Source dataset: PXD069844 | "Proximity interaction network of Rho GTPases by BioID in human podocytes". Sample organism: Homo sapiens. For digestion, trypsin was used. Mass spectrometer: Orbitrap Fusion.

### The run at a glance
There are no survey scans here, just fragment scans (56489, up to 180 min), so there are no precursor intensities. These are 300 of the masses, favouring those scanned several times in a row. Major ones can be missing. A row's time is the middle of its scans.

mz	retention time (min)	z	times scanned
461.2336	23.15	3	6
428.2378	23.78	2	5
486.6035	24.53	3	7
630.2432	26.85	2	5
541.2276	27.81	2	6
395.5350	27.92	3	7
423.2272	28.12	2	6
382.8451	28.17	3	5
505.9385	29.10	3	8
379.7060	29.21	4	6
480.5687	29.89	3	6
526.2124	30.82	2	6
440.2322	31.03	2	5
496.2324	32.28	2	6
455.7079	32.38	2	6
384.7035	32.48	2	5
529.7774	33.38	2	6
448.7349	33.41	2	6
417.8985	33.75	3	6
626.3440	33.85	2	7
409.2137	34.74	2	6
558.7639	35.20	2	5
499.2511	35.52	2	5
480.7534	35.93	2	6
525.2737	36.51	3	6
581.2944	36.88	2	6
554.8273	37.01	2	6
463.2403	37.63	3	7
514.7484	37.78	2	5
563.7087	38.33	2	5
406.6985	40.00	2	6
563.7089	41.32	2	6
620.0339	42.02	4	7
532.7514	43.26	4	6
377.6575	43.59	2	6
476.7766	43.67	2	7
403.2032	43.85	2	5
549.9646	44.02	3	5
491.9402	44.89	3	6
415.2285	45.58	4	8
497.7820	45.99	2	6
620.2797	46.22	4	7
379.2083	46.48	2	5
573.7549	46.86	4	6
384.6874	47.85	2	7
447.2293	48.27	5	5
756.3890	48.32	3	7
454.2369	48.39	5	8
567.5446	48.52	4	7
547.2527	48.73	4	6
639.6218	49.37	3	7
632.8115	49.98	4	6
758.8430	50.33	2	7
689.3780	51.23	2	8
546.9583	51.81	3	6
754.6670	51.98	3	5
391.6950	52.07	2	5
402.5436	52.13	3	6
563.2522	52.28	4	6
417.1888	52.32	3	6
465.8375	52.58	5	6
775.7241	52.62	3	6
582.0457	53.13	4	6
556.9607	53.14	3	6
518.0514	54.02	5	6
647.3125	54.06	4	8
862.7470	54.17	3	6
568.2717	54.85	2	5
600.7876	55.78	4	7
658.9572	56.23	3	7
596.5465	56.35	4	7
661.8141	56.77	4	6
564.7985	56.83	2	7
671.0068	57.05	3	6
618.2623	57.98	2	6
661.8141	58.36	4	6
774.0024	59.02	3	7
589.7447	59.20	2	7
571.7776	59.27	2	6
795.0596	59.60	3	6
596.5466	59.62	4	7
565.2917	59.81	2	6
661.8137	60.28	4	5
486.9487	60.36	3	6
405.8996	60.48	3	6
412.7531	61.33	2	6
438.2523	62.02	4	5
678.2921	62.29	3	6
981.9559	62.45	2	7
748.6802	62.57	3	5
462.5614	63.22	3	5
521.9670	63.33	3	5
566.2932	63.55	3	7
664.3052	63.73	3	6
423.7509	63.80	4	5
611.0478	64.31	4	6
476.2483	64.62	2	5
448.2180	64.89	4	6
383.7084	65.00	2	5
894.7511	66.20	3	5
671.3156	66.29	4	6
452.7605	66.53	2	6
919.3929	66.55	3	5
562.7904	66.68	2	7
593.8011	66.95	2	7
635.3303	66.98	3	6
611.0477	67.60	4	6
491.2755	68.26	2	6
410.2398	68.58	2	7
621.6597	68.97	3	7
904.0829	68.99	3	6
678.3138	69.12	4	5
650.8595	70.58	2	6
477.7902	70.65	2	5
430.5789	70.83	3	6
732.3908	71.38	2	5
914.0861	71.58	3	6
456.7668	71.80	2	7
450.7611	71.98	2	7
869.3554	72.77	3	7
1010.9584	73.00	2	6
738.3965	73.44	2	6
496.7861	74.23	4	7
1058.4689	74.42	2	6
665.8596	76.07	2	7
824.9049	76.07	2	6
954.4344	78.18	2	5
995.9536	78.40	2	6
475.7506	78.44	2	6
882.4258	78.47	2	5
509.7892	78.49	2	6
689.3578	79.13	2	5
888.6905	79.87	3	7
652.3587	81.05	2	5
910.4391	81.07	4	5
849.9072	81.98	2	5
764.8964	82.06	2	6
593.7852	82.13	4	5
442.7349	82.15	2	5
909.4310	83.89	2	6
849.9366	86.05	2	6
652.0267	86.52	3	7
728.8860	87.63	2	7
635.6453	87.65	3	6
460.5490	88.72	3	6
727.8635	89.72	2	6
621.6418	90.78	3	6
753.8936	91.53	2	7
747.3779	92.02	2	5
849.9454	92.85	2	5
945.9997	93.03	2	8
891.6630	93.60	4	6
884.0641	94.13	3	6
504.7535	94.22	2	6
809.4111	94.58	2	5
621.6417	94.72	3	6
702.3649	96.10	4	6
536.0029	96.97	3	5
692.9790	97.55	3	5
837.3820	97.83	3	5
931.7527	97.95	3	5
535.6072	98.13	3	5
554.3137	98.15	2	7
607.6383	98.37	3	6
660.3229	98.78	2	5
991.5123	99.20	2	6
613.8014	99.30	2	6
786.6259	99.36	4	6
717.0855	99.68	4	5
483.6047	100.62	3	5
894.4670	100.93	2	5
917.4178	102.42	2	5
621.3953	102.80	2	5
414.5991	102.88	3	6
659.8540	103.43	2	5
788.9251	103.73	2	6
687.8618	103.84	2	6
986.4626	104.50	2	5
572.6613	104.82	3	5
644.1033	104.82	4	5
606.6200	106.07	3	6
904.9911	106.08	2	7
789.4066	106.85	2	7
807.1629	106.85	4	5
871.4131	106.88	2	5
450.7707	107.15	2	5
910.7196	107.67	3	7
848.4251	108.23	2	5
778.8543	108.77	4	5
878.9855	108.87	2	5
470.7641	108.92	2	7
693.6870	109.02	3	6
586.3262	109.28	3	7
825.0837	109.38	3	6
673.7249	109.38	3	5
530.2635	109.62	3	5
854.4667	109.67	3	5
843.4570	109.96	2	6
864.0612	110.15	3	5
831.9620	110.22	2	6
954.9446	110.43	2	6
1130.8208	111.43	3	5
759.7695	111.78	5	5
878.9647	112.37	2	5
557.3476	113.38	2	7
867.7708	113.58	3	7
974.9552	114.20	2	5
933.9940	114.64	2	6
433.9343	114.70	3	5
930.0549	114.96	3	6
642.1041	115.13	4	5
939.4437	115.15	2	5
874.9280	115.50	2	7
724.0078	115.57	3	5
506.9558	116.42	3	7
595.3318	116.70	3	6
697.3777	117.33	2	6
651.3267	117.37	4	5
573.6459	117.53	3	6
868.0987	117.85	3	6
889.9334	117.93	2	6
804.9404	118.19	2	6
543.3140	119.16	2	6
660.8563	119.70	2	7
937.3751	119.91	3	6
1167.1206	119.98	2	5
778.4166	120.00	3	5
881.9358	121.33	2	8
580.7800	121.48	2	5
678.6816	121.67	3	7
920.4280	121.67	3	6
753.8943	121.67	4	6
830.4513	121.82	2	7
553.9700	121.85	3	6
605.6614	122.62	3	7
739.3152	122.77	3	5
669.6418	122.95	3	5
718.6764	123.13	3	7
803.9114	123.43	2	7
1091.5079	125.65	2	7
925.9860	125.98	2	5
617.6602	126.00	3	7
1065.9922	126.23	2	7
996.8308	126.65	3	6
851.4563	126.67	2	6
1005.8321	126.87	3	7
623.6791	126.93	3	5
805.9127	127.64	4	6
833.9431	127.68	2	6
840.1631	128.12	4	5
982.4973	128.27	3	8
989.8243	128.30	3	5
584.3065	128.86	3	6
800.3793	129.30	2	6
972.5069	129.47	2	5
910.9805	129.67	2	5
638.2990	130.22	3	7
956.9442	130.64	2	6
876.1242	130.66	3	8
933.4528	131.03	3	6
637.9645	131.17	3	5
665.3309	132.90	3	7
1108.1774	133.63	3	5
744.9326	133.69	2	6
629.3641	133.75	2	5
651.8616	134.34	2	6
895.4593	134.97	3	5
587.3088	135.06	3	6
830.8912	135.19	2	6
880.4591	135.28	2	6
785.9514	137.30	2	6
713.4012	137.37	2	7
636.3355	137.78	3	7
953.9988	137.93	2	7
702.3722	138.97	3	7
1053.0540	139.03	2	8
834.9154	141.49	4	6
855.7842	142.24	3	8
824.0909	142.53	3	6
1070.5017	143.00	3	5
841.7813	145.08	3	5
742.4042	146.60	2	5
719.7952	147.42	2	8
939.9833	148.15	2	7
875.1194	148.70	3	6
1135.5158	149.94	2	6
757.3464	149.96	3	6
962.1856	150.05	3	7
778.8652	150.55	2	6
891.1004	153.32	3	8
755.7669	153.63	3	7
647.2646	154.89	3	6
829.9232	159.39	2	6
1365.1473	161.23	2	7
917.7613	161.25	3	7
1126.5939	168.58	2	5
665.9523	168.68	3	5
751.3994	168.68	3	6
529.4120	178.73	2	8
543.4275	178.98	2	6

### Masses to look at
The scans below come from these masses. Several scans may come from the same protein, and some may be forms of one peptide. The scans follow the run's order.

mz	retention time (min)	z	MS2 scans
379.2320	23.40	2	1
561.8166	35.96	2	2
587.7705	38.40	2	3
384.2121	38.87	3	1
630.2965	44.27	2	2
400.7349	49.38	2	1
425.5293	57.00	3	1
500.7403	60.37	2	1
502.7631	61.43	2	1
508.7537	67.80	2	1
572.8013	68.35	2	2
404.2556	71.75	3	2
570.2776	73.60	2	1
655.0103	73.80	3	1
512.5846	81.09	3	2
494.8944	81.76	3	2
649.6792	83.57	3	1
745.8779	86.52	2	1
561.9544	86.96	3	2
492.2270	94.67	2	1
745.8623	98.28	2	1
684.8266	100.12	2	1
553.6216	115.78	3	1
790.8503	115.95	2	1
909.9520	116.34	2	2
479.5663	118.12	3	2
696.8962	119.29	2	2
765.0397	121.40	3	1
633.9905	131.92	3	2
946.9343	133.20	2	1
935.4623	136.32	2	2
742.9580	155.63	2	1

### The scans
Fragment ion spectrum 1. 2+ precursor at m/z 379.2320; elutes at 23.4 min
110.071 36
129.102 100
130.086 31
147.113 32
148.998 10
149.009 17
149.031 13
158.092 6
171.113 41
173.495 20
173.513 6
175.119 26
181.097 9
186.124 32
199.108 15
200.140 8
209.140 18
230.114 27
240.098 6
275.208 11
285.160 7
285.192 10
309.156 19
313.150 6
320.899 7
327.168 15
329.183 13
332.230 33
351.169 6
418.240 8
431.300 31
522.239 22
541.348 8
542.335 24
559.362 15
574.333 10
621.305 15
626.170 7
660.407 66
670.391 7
Peptide call: PTQVGKK
Estimated confidence: 99%
Other possibilities: none
Protein: Rab11 family-interacting protein 1 (RAB11FIP1, Q6WKZ4)
Peak identities: 147.11 y1; 275.21 y2; 332.23 y3; 431.30 y4; 559.36 y5; 660.41 y6; 199.11 b2; 327.17 b3; 129.10 y1-H2O; 130.09 y1-NH3; 542.34 y5-NH3; 181.10 b2-H2O; 309.16 b3-H2O; 171.11 a2; 186.12 int GK; 230.11 int TQ; 285.19 int VGK; 329.18 int TQV

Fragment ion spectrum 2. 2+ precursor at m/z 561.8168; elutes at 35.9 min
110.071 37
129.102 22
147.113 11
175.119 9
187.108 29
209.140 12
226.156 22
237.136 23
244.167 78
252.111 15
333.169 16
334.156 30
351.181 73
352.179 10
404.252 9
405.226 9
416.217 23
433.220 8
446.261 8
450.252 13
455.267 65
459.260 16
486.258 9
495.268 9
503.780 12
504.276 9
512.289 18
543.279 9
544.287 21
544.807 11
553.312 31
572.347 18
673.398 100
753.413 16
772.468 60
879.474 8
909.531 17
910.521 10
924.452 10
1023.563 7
Peptide call: VNHVTLSQPK
Estimated confidence: 99%
Other possibilities: none
Protein: Beta-2-microglobulin (B2M, P61769)
Peak identities: 147.11 y1; 244.17 y2; 459.26 y4; 572.35 y5; 673.40 y6; 772.47 y7; 909.53 y8; 455.27 y8^2; 1023.56 y9; 512.29 y9^2; 351.18 b3; 450.25 b4; 879.47 b8; 129.10 y1-H2O; 226.16 y2-H2O; 446.26 y8-H2O^2; 503.78 y9-NH3^2; 333.17 b3-H2O; 334.16 b3-NH3; 433.22 b4-NH3; 553.31 precursor-NH3^2; 209.14 int HV-CO; 237.14 int HV; 252.11 int NH; 110.07 immonium H

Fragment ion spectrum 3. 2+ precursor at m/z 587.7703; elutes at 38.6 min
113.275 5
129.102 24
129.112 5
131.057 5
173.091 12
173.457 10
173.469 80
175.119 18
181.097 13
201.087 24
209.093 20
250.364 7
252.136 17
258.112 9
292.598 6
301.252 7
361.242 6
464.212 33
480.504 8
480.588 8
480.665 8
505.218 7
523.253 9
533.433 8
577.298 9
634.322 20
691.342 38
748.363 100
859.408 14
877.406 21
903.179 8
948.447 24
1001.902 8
Peptide call: EPAEGGGLSSDR
Estimated confidence: 99%
Other possibilities: none
Protein: Rab11 family-interacting protein 1 (RAB11FIP1, Q6WKZ4)
Peak identities: 175.12 y1; 464.21 y4; 577.30 y5; 634.32 y6; 691.34 y7; 748.36 y8; 877.41 y9; 948.45 y10; 523.25 y11^2; 209.09 b2-H2O; 173.09 int AE-CO; 201.09 int AE; 258.11 int AEG

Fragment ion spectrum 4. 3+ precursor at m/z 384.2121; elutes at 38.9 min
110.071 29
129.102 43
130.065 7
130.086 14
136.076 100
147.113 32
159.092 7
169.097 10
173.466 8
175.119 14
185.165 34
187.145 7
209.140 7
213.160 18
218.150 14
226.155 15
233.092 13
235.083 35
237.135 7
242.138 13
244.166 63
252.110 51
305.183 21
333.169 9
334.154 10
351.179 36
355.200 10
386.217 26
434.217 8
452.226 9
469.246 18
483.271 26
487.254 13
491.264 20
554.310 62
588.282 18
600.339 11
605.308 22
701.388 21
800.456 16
Against scan 2, this peptide measures about 28.00 Da heavier. Shared peaks include scan 2's b3, y1 and y2. Shifted by that mass: that scan's y4 to 487.25, y5 to 600.34, y6 to 701.39, y7 to 800.46.
Peptide call: VNHVTLS(+27.99)QPK
Estimated confidence: 90%
Other possibilities: none
Protein: Beta-2-microglobulin (B2M, P61769)
Peak identities: 147.11 y1; 244.17 y2; 487.25 y4; 600.34 y5; 701.39 y6; 800.46 y7; 351.18 b3; 129.10 y1-H2O; 130.09 y1-NH3; 226.16 y2-H2O; 355.20 y3-NH3; 469.25 y4-H2O; 333.17 b3-H2O; 334.15 b3-NH3; 452.23 int NHVT; 110.07 immonium H

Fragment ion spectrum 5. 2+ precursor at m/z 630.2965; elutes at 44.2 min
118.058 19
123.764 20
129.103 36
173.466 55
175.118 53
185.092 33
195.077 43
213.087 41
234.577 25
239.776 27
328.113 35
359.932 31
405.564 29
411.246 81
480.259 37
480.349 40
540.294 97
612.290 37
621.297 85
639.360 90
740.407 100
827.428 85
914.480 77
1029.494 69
Peptide call: ETDSSTVEHVR
Estimated confidence: 99%
Other possibilities: none
Protein: Cytoplasmic FMR1-interacting protein 2 (CYFIP2, Q96F07)
Peak identities: 175.12 y1; 411.25 y3; 540.29 y4; 639.36 y5; 740.41 y6; 827.43 y7; 914.48 y8; 1029.49 y9; 213.09 b2-H2O; 328.11 b3-H2O; 621.30 precursor-H2O^2

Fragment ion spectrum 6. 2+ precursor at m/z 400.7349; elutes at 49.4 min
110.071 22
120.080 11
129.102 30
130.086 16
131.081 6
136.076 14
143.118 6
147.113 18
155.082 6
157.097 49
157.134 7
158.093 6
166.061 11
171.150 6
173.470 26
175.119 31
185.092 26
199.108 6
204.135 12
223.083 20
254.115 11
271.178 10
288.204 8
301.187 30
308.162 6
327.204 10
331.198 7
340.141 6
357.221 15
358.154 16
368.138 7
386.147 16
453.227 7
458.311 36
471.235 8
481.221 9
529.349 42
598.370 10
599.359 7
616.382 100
Peptide call: SPSAGILR
Estimated confidence: 99%
Other possibilities: none
Protein: Cell division cycle-associated protein 3 (CDCA3, Q99618)
Peak identities: 175.12 y1; 288.20 y2; 458.31 y4; 529.35 y5; 616.38 y6; 357.22 y7^2; 185.09 b2; 158.09 y1-NH3; 271.18 y2-NH3; 598.37 y6-H2O; 599.36 y6-NH3; 254.12 b3-H2O; 157.10 a2

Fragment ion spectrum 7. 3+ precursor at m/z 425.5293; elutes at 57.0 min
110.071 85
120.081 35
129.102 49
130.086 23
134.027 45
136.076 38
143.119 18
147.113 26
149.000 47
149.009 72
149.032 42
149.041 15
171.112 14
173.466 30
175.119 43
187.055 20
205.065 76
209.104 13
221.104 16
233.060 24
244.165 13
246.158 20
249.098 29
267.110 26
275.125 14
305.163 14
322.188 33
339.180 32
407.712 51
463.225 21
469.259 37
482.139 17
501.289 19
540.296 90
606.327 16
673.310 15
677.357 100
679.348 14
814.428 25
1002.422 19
Peptide call: C(+58.01)AVEHHAFFR
Estimated confidence: 99%
Other possibilities: none
Protein: Band 4.1-like protein 5 (EPB41L5, Q9HCM4) (or a close relative)
Peak identities: 175.12 y1; 322.19 y2; 469.26 y3; 540.30 y4; 677.36 y5; 339.18 y5^2; 407.71 y6^2; 233.06 b2; 305.16 y2-NH3; 463.23 y7-H2O^2; 134.03 a1; 205.07 a2; 143.12 int AV-CO; 171.11 int AV; 209.10 int HA; 249.10 int EH-H2O; 267.11 int EH; 275.13 int HH; 110.07 immonium H; 120.08 immonium F

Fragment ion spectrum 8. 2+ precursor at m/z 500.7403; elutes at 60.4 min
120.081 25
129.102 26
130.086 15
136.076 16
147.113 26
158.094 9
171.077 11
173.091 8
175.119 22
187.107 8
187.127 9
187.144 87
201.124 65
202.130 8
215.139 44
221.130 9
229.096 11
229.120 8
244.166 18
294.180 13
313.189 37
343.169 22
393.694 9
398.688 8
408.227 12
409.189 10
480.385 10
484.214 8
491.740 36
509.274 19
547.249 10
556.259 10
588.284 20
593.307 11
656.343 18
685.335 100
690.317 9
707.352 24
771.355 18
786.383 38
Peptide call: QSEFTNFK
Estimated confidence: 99%
Other possibilities: none
Protein: Synaptojanin-2 (SYNJ2, O15056)
Peak identities: 147.11 y1; 294.18 y2; 408.23 y3; 509.27 y4; 656.34 y5; 129.10 y1-H2O; 130.09 y1-NH3; 491.74 precursor-H2O^2; 120.08 immonium F

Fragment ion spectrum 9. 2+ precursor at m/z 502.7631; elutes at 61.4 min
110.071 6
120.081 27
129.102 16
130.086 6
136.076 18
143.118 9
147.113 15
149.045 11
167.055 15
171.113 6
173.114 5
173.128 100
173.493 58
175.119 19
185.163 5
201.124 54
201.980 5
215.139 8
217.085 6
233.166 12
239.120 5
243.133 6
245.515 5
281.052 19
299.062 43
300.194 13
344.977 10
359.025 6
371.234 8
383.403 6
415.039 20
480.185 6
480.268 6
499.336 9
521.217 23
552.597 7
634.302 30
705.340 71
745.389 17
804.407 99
Peptide call: TVVALC(+58.01)GQR
Estimated confidence: 99%
Other possibilities: none
Protein: CD151 antigen (CD151, P48509)
Peak identities: 175.12 y1; 521.22 y4; 634.30 y5; 705.34 y6; 804.41 y7; 201.12 b2; 300.19 b3; 371.23 b4; 173.13 a2; 143.12 int VA-CO; 171.11 int VA

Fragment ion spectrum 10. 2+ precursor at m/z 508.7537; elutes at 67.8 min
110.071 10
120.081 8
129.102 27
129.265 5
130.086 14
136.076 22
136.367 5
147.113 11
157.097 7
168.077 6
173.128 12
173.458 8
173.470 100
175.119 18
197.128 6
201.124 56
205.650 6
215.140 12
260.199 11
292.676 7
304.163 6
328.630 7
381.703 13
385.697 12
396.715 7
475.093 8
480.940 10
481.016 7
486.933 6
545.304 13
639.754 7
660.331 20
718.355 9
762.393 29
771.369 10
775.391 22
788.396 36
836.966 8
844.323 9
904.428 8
Peptide call: DIQDQLER
Estimated confidence: 98%
Other possibilities: none
Protein: Cyclin-dependent kinase 14 (CDK14, O94921)
Peak identities: 175.12 y1; 304.16 y2; 545.30 y4; 660.33 y5; 788.40 y6; 771.37 y6-NH3; 385.70 y6-H2O^2; 201.12 a2

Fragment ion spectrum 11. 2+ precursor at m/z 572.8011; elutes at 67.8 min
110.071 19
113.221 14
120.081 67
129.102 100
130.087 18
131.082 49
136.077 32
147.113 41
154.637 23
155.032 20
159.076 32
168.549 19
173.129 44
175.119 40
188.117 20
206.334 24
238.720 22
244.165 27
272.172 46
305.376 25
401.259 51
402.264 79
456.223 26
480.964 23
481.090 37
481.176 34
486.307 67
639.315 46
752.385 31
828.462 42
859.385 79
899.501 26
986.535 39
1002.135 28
Peptide call: SASADNLTLPR
Estimated confidence: 99%
Other possibilities: none
Protein: Cyclin-Y (CCNY, Q8ND76)
Peak identities: 175.12 y1; 272.17 y2; 486.31 y4; 828.46 y7; 899.50 y8; 986.54 y9; 159.08 b2; 131.08 a2

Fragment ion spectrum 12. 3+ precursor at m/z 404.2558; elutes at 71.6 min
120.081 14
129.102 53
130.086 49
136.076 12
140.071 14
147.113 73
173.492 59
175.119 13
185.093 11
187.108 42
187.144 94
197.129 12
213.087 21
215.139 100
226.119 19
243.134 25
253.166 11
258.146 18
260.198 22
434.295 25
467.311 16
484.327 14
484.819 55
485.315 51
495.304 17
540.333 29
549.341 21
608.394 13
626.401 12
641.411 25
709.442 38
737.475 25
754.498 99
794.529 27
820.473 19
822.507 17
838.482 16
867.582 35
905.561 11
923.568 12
Peptide call: LETLLRPQLK
Estimated confidence: 99%
Other possibilities: none
Protein: Synaptojanin-2 (SYNJ2, O15056)
Peak identities: 147.11 y1; 260.20 y2; 485.32 y4; 641.41 y5; 754.50 y6; 867.58 y7; 434.30 y7^2; 484.82 y8^2; 549.34 y9^2; 243.13 b2; 129.10 y1-H2O; 130.09 y1-NH3; 737.48 y6-NH3; 540.33 y9-H2O^2; 215.14 a2; 226.12 int PQ; 484.33 int TLLR; 495.30 int LRPQ

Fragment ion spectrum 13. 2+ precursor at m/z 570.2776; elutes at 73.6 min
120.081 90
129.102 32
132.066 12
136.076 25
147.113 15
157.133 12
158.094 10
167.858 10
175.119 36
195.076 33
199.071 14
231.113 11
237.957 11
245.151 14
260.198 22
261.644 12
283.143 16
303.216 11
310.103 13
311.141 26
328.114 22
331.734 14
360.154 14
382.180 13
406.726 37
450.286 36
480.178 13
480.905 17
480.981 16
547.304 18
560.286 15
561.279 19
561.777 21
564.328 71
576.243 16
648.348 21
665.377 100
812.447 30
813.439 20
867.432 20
Peptide call: (-17.03)-QSEFTNFKR
Estimated confidence: 99%
Other possibilities: none
Protein: Synaptojanin-2 (SYNJ2, O15056)
Peak identities: 175.12 y1; 303.22 y2; 450.29 y3; 564.33 y4; 665.38 y5; 812.45 y6; 406.73 y6^2; 199.07 b2; 328.11 b3; 158.09 y1-NH3; 547.30 y4-NH3; 648.35 y5-NH3; 310.10 b3-H2O; 561.28 precursor-H2O^2; 120.08 immonium F; 561.78 precursor-H2O^2 M+1

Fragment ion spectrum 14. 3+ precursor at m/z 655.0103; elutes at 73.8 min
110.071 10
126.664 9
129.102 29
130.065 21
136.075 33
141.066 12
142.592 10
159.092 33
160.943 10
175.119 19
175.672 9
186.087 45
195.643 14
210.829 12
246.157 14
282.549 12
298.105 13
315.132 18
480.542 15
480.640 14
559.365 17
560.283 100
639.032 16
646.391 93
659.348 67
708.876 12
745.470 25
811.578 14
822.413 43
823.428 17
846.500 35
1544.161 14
Peptide call: ANEPVKTETM(+15.99)TVSSLAIR
Estimated confidence: 90%
Other possibilities: none
Protein: a variant or close relative of Band 4.1-like protein 1 (EPB41L1, Q9H4G0)
Peak identities: 175.12 y1; 559.37 y5; 646.39 y6; 745.47 y7; 846.50 y8; 186.09 b2; 315.13 b3; 298.11 b3-NH3

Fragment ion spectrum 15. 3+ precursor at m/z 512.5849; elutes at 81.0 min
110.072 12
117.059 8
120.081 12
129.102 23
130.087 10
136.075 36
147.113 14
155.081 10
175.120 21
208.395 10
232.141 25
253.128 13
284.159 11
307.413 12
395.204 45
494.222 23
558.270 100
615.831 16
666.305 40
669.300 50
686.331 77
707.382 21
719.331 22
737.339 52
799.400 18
Peptide call: HTWSPGALQYYGR
Estimated confidence: 99%
Other possibilities: none
Protein: Synaptojanin-2 (SYNJ2, O15056)
Peak identities: 175.12 y1; 232.14 y2; 395.20 y3; 558.27 y4; 686.33 y5; 666.31 b6; 737.34 b7; 669.30 y5-NH3; 494.22 b4-H2O; 719.33 b7-H2O; 155.08 int PG; 110.07 immonium H; 136.08 immonium Y

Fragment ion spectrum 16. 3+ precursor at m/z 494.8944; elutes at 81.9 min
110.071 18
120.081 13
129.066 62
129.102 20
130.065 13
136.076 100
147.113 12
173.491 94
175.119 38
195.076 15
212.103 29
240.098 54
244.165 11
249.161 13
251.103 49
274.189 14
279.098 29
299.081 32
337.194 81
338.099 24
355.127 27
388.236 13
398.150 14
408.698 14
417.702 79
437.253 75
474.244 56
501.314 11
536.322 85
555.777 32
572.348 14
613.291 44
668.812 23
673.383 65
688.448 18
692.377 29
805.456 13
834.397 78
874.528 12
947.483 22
Peptide call: EQDYLC(+58.01)HVYVR
Estimated confidence: 99%
Other possibilities: none
Protein: Synaptobrevin homolog YKT6 (YKT6, O15498)
Peak identities: 175.12 y1; 274.19 y2; 437.25 y3; 536.32 y4; 673.38 y5; 337.19 y5^2; 834.40 y6; 417.70 y6^2; 947.48 y7; 474.24 y7^2; 555.78 y8^2; 613.29 y9^2; 668.81 y10-NH3^2; 240.10 b2-H2O; 355.13 b3-H2O; 251.10 int DY-CO; 279.10 int DY; 299.08 int C(+58.01)H; 398.15 int C(+58.01)HV; 110.07 immonium H; 136.08 immonium Y

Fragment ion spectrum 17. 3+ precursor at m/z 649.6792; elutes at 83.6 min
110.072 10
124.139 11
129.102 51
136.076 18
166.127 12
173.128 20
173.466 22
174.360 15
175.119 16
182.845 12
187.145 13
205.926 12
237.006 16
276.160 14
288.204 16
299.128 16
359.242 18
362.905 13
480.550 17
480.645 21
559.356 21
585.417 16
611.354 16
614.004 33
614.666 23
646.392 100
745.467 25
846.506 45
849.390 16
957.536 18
Compared with scan 14, this peptide measures about 15.99 Da lighter. Shared peaks include that scan's y1, y5, y6, y7 and y8.
Peptide call: ANEPVKTETMTVSSLAIR
Estimated confidence: 90%
Other possibilities: none
Protein: a variant or close relative of Band 4.1-like protein 1 (EPB41L1, Q9H4G0)
Peak identities: 175.12 y1; 288.20 y2; 359.24 y3; 559.36 y5; 646.39 y6; 745.47 y7; 846.51 y8

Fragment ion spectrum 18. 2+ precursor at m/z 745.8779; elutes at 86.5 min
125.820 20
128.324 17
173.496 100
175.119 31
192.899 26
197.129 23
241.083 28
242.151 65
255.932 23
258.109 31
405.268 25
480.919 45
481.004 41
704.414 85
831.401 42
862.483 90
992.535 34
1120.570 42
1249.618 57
Peptide call: LQEEEGTPFTAIR
Estimated confidence: 90%
Other possibilities: none
Protein: Cyclin-dependent kinase 14 (CDK14, O94921)
Peak identities: 175.12 y1; 704.41 y6; 862.48 y8; 1120.57 y10; 1249.62 y11; 242.15 b2; 258.11 int QE

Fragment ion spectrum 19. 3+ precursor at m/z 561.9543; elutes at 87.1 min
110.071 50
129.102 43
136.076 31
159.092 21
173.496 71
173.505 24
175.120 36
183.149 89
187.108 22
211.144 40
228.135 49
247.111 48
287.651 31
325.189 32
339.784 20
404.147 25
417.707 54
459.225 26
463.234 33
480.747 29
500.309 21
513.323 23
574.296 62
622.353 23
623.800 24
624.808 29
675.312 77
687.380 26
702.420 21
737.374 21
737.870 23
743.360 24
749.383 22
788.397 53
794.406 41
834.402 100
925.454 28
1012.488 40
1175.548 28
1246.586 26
Peptide call: PLNIAYSHIYSSYR
Estimated confidence: 99%
Other possibilities: none
Protein: Cytoplasmic FMR1-interacting protein 2 (CYFIP2, Q96F07)
Peak identities: 175.12 y1; 675.31 y5; 788.40 y6; 925.45 y7; 463.23 y7^2; 1012.49 y8; 1175.55 y9; 1246.59 y10; 623.80 y10^2; 211.14 b2; 325.19 b3; 183.15 a2; 228.14 int LN; 110.07 immonium H; 136.08 immonium Y

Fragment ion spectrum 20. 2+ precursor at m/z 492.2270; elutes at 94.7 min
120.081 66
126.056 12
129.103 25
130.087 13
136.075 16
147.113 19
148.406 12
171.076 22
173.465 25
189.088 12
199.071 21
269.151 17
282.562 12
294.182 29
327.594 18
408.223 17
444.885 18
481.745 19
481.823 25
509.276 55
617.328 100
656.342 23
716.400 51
Relative to scan 8, the neutral mass is about 17.03 Da lighter. The peaks in common include scan 8's y1, y2, y3, y4 and y5.
Peptide call: (-17.03)-QSEFTNFK
Estimated confidence: 99%
Other possibilities: none
Protein: Synaptojanin-2 (SYNJ2, O15056)
Peak identities: 147.11 y1; 294.18 y2; 408.22 y3; 509.28 y4; 656.34 y5; 199.07 b2; 129.10 y1-H2O; 130.09 y1-NH3; 171.08 a2; 120.08 immonium F

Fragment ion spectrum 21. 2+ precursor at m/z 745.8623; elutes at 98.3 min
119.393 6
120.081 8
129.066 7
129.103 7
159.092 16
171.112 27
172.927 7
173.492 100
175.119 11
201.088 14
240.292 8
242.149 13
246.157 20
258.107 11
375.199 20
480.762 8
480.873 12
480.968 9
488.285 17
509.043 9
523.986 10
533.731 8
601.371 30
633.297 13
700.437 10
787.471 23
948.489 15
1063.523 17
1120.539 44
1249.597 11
Peptide call: LGAEGDC(+58.01)SVLLEAR
Estimated confidence: 99%
Other possibilities: none
Protein: Synaptojanin-2 (SYNJ2, O15056)
Peak identities: 175.12 y1; 246.16 y2; 375.20 y3; 488.29 y4; 601.37 y5; 700.44 y6; 787.47 y7; 948.49 y8; 1063.52 y9; 1120.54 y10; 1249.60 y11; 171.11 b2; 242.15 b3; 129.07 int GA; 201.09 int AE; 258.11 int GAE

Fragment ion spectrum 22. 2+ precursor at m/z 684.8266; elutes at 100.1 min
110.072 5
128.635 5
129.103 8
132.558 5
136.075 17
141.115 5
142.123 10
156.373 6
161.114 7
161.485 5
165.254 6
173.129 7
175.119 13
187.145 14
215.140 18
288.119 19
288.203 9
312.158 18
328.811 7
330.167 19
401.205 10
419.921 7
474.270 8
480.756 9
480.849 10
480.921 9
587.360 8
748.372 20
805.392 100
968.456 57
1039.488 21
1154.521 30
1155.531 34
Peptide call: LTDAYGC(+58.01)LGELR
Estimated confidence: 99%
Other possibilities: none
Protein: Synaptojanin-2 (SYNJ2, O15056)
Peak identities: 175.12 y1; 288.20 y2; 474.27 y4; 587.36 y5; 748.37 y6; 805.39 y7; 968.46 y8; 1039.49 y9; 1154.52 y10; 215.14 b2; 330.17 b3; 401.21 b4; 312.16 b3-H2O; 187.15 a2; 288.12 int TDA; 136.08 immonium Y; 1155.53 y10 M+1

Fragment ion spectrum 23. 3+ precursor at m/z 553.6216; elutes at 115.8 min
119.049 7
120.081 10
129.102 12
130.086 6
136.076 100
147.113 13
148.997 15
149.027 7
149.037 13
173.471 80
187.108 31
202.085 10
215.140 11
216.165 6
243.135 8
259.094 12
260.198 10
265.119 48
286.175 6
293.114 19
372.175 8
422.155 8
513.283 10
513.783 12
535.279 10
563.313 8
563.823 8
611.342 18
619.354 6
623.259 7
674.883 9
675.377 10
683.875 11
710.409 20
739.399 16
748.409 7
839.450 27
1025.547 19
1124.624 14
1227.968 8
Peptide call: YEEIVK(+58.01)EVSTYIK
Estimated confidence: 75%
Other possibilities: none
Protein: Elongation factor 1-alpha 1 (EEF1A1, P68104) (or a close relative), if the peptide is right
Peak identities: 147.11 y1; 260.20 y2; 611.34 y5; 710.41 y6; 839.45 y7; 1025.55 y8; 513.28 y8^2; 1124.62 y9; 619.35 y10^2; 683.88 y11^2; 748.41 y12^2; 293.11 b2; 422.16 b3; 129.10 y1-H2O; 130.09 y1-NH3; 674.88 y11-H2O^2; 739.40 y12-H2O^2; 265.12 a2; 187.11 int VS; 215.14 int EI-CO; 243.14 int EI; 259.09 int EE; 286.18 int VK(+58.01); 372.18 int EEI; 136.08 immonium Y; 513.78 y8^2 M+1

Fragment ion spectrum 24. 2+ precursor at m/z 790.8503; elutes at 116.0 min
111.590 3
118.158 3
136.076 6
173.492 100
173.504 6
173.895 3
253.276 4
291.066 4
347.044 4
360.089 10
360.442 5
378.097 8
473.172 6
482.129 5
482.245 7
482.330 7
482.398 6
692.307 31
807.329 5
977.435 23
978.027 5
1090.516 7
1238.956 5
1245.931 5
Peptide call: C(+58.01)ESLLGLDPATC(+58.01)SR
Estimated confidence: 90%
Other possibilities: none
Protein: Protein FAM91A1 (FAM91A1, Q658Y4)
Peak identities: 692.31 y6; 807.33 y7; 977.44 y9; 1090.52 y10; 291.07 b2; 378.10 b3; 360.09 b3-H2O; 473.17 b4-H2O

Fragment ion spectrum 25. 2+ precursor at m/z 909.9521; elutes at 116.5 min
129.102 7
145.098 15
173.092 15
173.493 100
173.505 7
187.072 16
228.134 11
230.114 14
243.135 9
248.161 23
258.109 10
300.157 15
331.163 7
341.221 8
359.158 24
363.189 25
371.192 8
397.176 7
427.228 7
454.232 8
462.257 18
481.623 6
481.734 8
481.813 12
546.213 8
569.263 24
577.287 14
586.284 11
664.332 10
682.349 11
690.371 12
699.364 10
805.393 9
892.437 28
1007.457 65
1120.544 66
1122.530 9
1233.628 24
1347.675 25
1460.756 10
Peptide call: TAGELNLLDSDLDVDTK
Estimated confidence: 99%
Other possibilities: none
Protein: Synaptojanin-2 (SYNJ2, O15056)
Peak identities: 248.16 y2; 363.19 y3; 462.26 y4; 577.29 y5; 690.37 y6; 805.39 y7; 892.44 y8; 1007.46 y9; 1120.54 y10; 1233.63 y11; 1347.68 y12; 1460.76 y13; 173.09 b2; 230.11 b3; 359.16 b4; 586.28 b6; 699.36 b7; 129.10 y1-H2O; 454.23 b5-H2O; 569.26 b6-NH3; 682.35 b7-NH3; 145.10 a2; 331.16 a4; 187.07 int GE; 228.13 int LN; 243.14 int EL; 258.11 int AGE; 300.16 int GEL; 341.22 int LNL; 371.19 int AGEL

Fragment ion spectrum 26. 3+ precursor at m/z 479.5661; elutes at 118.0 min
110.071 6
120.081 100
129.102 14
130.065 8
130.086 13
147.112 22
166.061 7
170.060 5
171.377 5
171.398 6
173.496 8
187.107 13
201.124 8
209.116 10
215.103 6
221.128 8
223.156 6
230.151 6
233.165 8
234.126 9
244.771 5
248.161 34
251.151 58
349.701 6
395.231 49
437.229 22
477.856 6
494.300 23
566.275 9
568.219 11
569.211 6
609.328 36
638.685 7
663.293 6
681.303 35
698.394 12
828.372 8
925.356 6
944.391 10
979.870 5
Peptide call: LHWEDFDVFTK
Estimated confidence: 99%
Other possibilities: none
Protein: Synaptojanin-2 (SYNJ2, O15056)
Peak identities: 147.11 y1; 248.16 y2; 395.23 y3; 494.30 y4; 609.33 y5; 251.15 b2; 437.23 b3; 566.28 b4; 681.30 b5; 828.37 b6; 129.10 y1-H2O; 130.09 y1-NH3; 230.15 y2-H2O; 663.29 b5-H2O; 223.16 a2; 187.11 int DV-CO; 215.10 int DV; 568.22 int HWED; 110.07 immonium H; 120.08 immonium F

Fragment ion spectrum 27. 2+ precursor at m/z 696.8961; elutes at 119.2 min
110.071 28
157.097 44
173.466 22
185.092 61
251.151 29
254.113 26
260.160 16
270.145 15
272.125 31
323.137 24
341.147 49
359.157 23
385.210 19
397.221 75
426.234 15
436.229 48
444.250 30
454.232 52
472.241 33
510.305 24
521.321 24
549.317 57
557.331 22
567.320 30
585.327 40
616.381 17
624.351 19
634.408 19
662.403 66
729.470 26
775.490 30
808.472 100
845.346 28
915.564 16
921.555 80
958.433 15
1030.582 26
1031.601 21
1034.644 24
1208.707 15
Peptide call: SPSSLLIANLHLQ
Estimated confidence: 99%
Other possibilities: none
Protein: Protein FAM91A1 (FAM91A1, Q658Y4)
Peak identities: 260.16 y2; 397.22 y3; 510.31 y4; 624.35 y5; 808.47 y7; 921.56 y8; 1034.64 y9; 1208.71 y11; 185.09 b2; 272.13 b3; 359.16 b4; 472.24 b5; 585.33 b6; 567.32 b11^2; 254.11 b3-H2O; 341.15 b4-H2O; 454.23 b5-H2O; 157.10 a2; 444.25 a5; 557.33 a6; 251.15 int LH; 385.21 int PSSL; 436.23 int ANLH; 110.07 immonium H
Likely co-fragmented peptide: GHYTEGAELVDSVLDVVRK, 3+, precursor 696.36. Ions: 616.38 y5; 729.47 y6; 845.35 b8; 915.56 y8; 958.43 b9

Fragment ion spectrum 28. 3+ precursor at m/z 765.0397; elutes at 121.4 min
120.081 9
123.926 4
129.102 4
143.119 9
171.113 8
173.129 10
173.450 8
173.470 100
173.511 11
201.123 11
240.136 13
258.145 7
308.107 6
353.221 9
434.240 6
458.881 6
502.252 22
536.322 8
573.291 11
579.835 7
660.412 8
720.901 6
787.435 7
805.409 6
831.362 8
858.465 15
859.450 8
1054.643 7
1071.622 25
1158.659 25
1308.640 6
Peptide call: GRDDC(+58.01)LLFEAGTVATLAPEEK
Estimated confidence: 90%
Other possibilities: none
Protein: Synaptojanin-2 (SYNJ2, O15056)
Peak identities: 502.25 y4; 573.29 y5; 787.44 y7; 858.47 y8; 831.36 b7; 129.10 y1-H2O; 258.15 y2-H2O; 120.08 immonium F
Likely co-fragmented peptide: AVSISPTNVILTWK, 2+, precursor 764.94. Ions: 171.11 b2; 434.24 y3; 660.41 y5; 1071.62 y9; 1158.66 y10

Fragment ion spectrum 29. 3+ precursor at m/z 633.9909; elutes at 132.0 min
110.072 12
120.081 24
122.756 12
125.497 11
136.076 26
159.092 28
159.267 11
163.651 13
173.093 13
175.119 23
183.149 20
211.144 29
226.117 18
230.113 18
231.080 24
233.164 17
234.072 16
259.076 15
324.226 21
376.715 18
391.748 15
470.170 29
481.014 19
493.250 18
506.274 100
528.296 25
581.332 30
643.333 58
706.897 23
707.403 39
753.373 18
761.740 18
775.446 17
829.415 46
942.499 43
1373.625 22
Peptide call: C(+58.01)PTQFPLILWHPYAR
Estimated confidence: 99%
Other possibilities: none
Protein: Protein Niban 2 (NIBAN2, Q96TA1)
Peak identities: 175.12 y1; 506.27 y4; 643.33 y5; 829.42 y6; 942.50 y7; 528.30 y8^2; 706.90 y11^2; 259.08 b2; 470.17 b4-H2O; 231.08 a2; 183.15 int PL-CO; 211.14 int PL; 230.11 int TQ; 110.07 immonium H; 120.08 immonium F; 136.08 immonium Y; 159.09 immonium W; 707.40 y11^2 M+1

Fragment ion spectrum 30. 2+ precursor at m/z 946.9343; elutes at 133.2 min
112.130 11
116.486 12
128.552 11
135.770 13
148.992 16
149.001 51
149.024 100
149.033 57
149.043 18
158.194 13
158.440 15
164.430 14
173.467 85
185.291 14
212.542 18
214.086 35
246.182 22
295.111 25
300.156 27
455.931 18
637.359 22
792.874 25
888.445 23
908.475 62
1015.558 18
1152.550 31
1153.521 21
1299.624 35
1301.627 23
Peptide call: ADIFM(+15.99)FDEPSSYLDVK
Estimated confidence: 90%
Other possibilities: none
Protein: ATP-binding cassette sub-family E member 1 (ABCE1, P61221)
Peak identities: 246.18 y2; 637.36 y5; 908.48 y8; 1152.55 y10; 1299.62 y11; 300.16 b3

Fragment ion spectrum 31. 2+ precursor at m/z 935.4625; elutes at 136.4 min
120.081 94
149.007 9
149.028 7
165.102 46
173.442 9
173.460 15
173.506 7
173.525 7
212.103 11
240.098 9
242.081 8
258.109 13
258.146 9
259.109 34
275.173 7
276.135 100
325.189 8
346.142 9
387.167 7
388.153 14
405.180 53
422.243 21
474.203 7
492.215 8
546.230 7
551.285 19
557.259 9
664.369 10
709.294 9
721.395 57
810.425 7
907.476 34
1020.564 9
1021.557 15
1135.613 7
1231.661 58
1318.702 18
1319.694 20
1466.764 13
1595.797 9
Peptide call: FQEFSPNLWGLEFQK
Estimated confidence: 99%
Other possibilities: none
Protein: Ephrin-B2 (EFNB2, P52799)
Peak identities: 275.17 y2; 422.24 y3; 551.29 y4; 664.37 y5; 721.40 y6; 907.48 y7; 1020.56 y8; 1231.66 y10; 1318.70 y11; 276.14 b2; 405.18 b3; 258.15 y2-NH3; 259.11 b2-NH3; 387.17 b3-H2O; 388.15 b3-NH3; 212.10 int PN; 240.10 int QE-H2O; 258.11 int QE; 325.19 int PNL; 492.22 int QEFS; 120.08 immonium F

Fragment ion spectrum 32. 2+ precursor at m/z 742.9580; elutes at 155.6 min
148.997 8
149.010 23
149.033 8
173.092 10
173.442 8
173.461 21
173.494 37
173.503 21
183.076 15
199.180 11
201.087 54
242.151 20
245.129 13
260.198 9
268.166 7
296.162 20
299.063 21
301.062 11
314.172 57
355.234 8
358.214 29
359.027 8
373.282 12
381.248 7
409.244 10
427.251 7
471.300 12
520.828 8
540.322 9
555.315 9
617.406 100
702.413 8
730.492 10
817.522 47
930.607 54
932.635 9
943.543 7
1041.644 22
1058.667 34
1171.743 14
Peptide call: EALLQISIPFLLK
Estimated confidence: 99%
Other possibilities: none
Protein: Protein Niban 2 (NIBAN2, Q96TA1)
Peak identities: 260.20 y2; 373.28 y3; 617.41 y5; 730.49 y6; 817.52 y7; 930.61 y8; 1058.67 y9; 1171.74 y10; 201.09 b2; 314.17 b3; 555.32 b5; 1041.64 y9-NH3; 520.83 y9-H2O^2; 183.08 b2-H2O; 296.16 b3-H2O; 409.24 b4-H2O; 173.09 a2; 242.15 int LQ; 245.13 int PF; 355.23 int LLQ; 358.21 int IPF; 471.30 int IPFL

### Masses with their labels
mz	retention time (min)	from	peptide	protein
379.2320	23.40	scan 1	PTQVGKK	RAB11FIP1
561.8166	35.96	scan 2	VNHVTLSQPK	B2M
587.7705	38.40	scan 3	EPAEGGGLSSDR	RAB11FIP1
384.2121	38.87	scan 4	VNHVTLS(+27.99)QPK	B2M
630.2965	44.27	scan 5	ETDSSTVEHVR	CYFIP2
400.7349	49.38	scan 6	SPSAGILR	CDCA3
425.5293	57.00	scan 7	C(+58.01)AVEHHAFFR	EPB41L5 (or a close relative)
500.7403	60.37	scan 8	QSEFTNFK	SYNJ2
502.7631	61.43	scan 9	TVVALC(+58.01)GQR	CD151
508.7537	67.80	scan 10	DIQDQLER	CDK14
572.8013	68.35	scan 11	SASADNLTLPR	CCNY
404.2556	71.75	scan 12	LETLLRPQLK	SYNJ2
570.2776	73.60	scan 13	(-17.03)-QSEFTNFKR	SYNJ2
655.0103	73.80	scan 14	ANEPVKTETM(+15.99)TVSSLAIR	a variant or close relative of EPB41L1
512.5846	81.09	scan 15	HTWSPGALQYYGR	SYNJ2
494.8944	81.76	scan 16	EQDYLC(+58.01)HVYVR	YKT6
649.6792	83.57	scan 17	ANEPVKTETMTVSSLAIR	a variant or close relative of EPB41L1
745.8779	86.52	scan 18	LQEEEGTPFTAIR	CDK14
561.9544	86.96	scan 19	PLNIAYSHIYSSYR	CYFIP2
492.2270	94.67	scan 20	(-17.03)-QSEFTNFK	SYNJ2
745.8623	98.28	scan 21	LGAEGDC(+58.01)SVLLEAR	SYNJ2
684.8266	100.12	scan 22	LTDAYGC(+58.01)LGELR	SYNJ2
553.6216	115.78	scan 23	YEEIVK(+58.01)EVSTYIK (uncertain)	EEF1A1 (or a close relative), if the peptide is right
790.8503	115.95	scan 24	C(+58.01)ESLLGLDPATC(+58.01)SR	FAM91A1
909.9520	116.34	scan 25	TAGELNLLDSDLDVDTK	SYNJ2
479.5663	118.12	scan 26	LHWEDFDVFTK	SYNJ2
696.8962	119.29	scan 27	SPSSLLIANLHLQ	FAM91A1
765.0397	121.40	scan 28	GRDDC(+58.01)LLFEAGTVATLAPEEK	SYNJ2
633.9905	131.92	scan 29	C(+58.01)PTQFPLILWHPYAR	NIBAN2
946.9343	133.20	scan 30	ADIFM(+15.99)FDEPSSYLDVK	ABCE1
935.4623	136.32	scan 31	FQEFSPNLWGLEFQK	EFNB2
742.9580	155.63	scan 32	EALLQISIPFLLK	NIBAN2

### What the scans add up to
- Scans 1 and 3: 2 peptides of Rab11 family-interacting protein 1 (RAB11FIP1, Q6WKZ4). These scans cover residues 368-379 and 1273-1279 of its 1283 residues.
- Scans 5 and 19: 2 peptides of Cytoplasmic FMR1-interacting protein 2 (CYFIP2, Q96F07). These scans cover residues 917-930 and 1254-1264 of its 1278 residues.
- Scans 8, 12, 13, 15, 20, 21, 22, 25, 26 and 28: 9 peptides of Synaptojanin-2 (SYNJ2, O15056). These scans cover residues 13-47, 57-68, 349-369, 521-529, 816-832 and 835-847 of its 1496 residues.
- Scans 10 and 18: 2 peptides of Cyclin-dependent kinase 14 (CDK14, O94921). These scans cover residues 168-180 and 337-344 of its 469 residues.
- Scans 24 and 27: 2 peptides of Protein FAM91A1 (FAM91A1, Q658Y4). These scans cover residues 479-492 and 826-838 of its 838 residues.
- Scans 29 and 32: 2 peptides of Protein Niban 2 (NIBAN2, Q96TA1). These scans cover residues 154-168 and 494-506 of its 746 residues.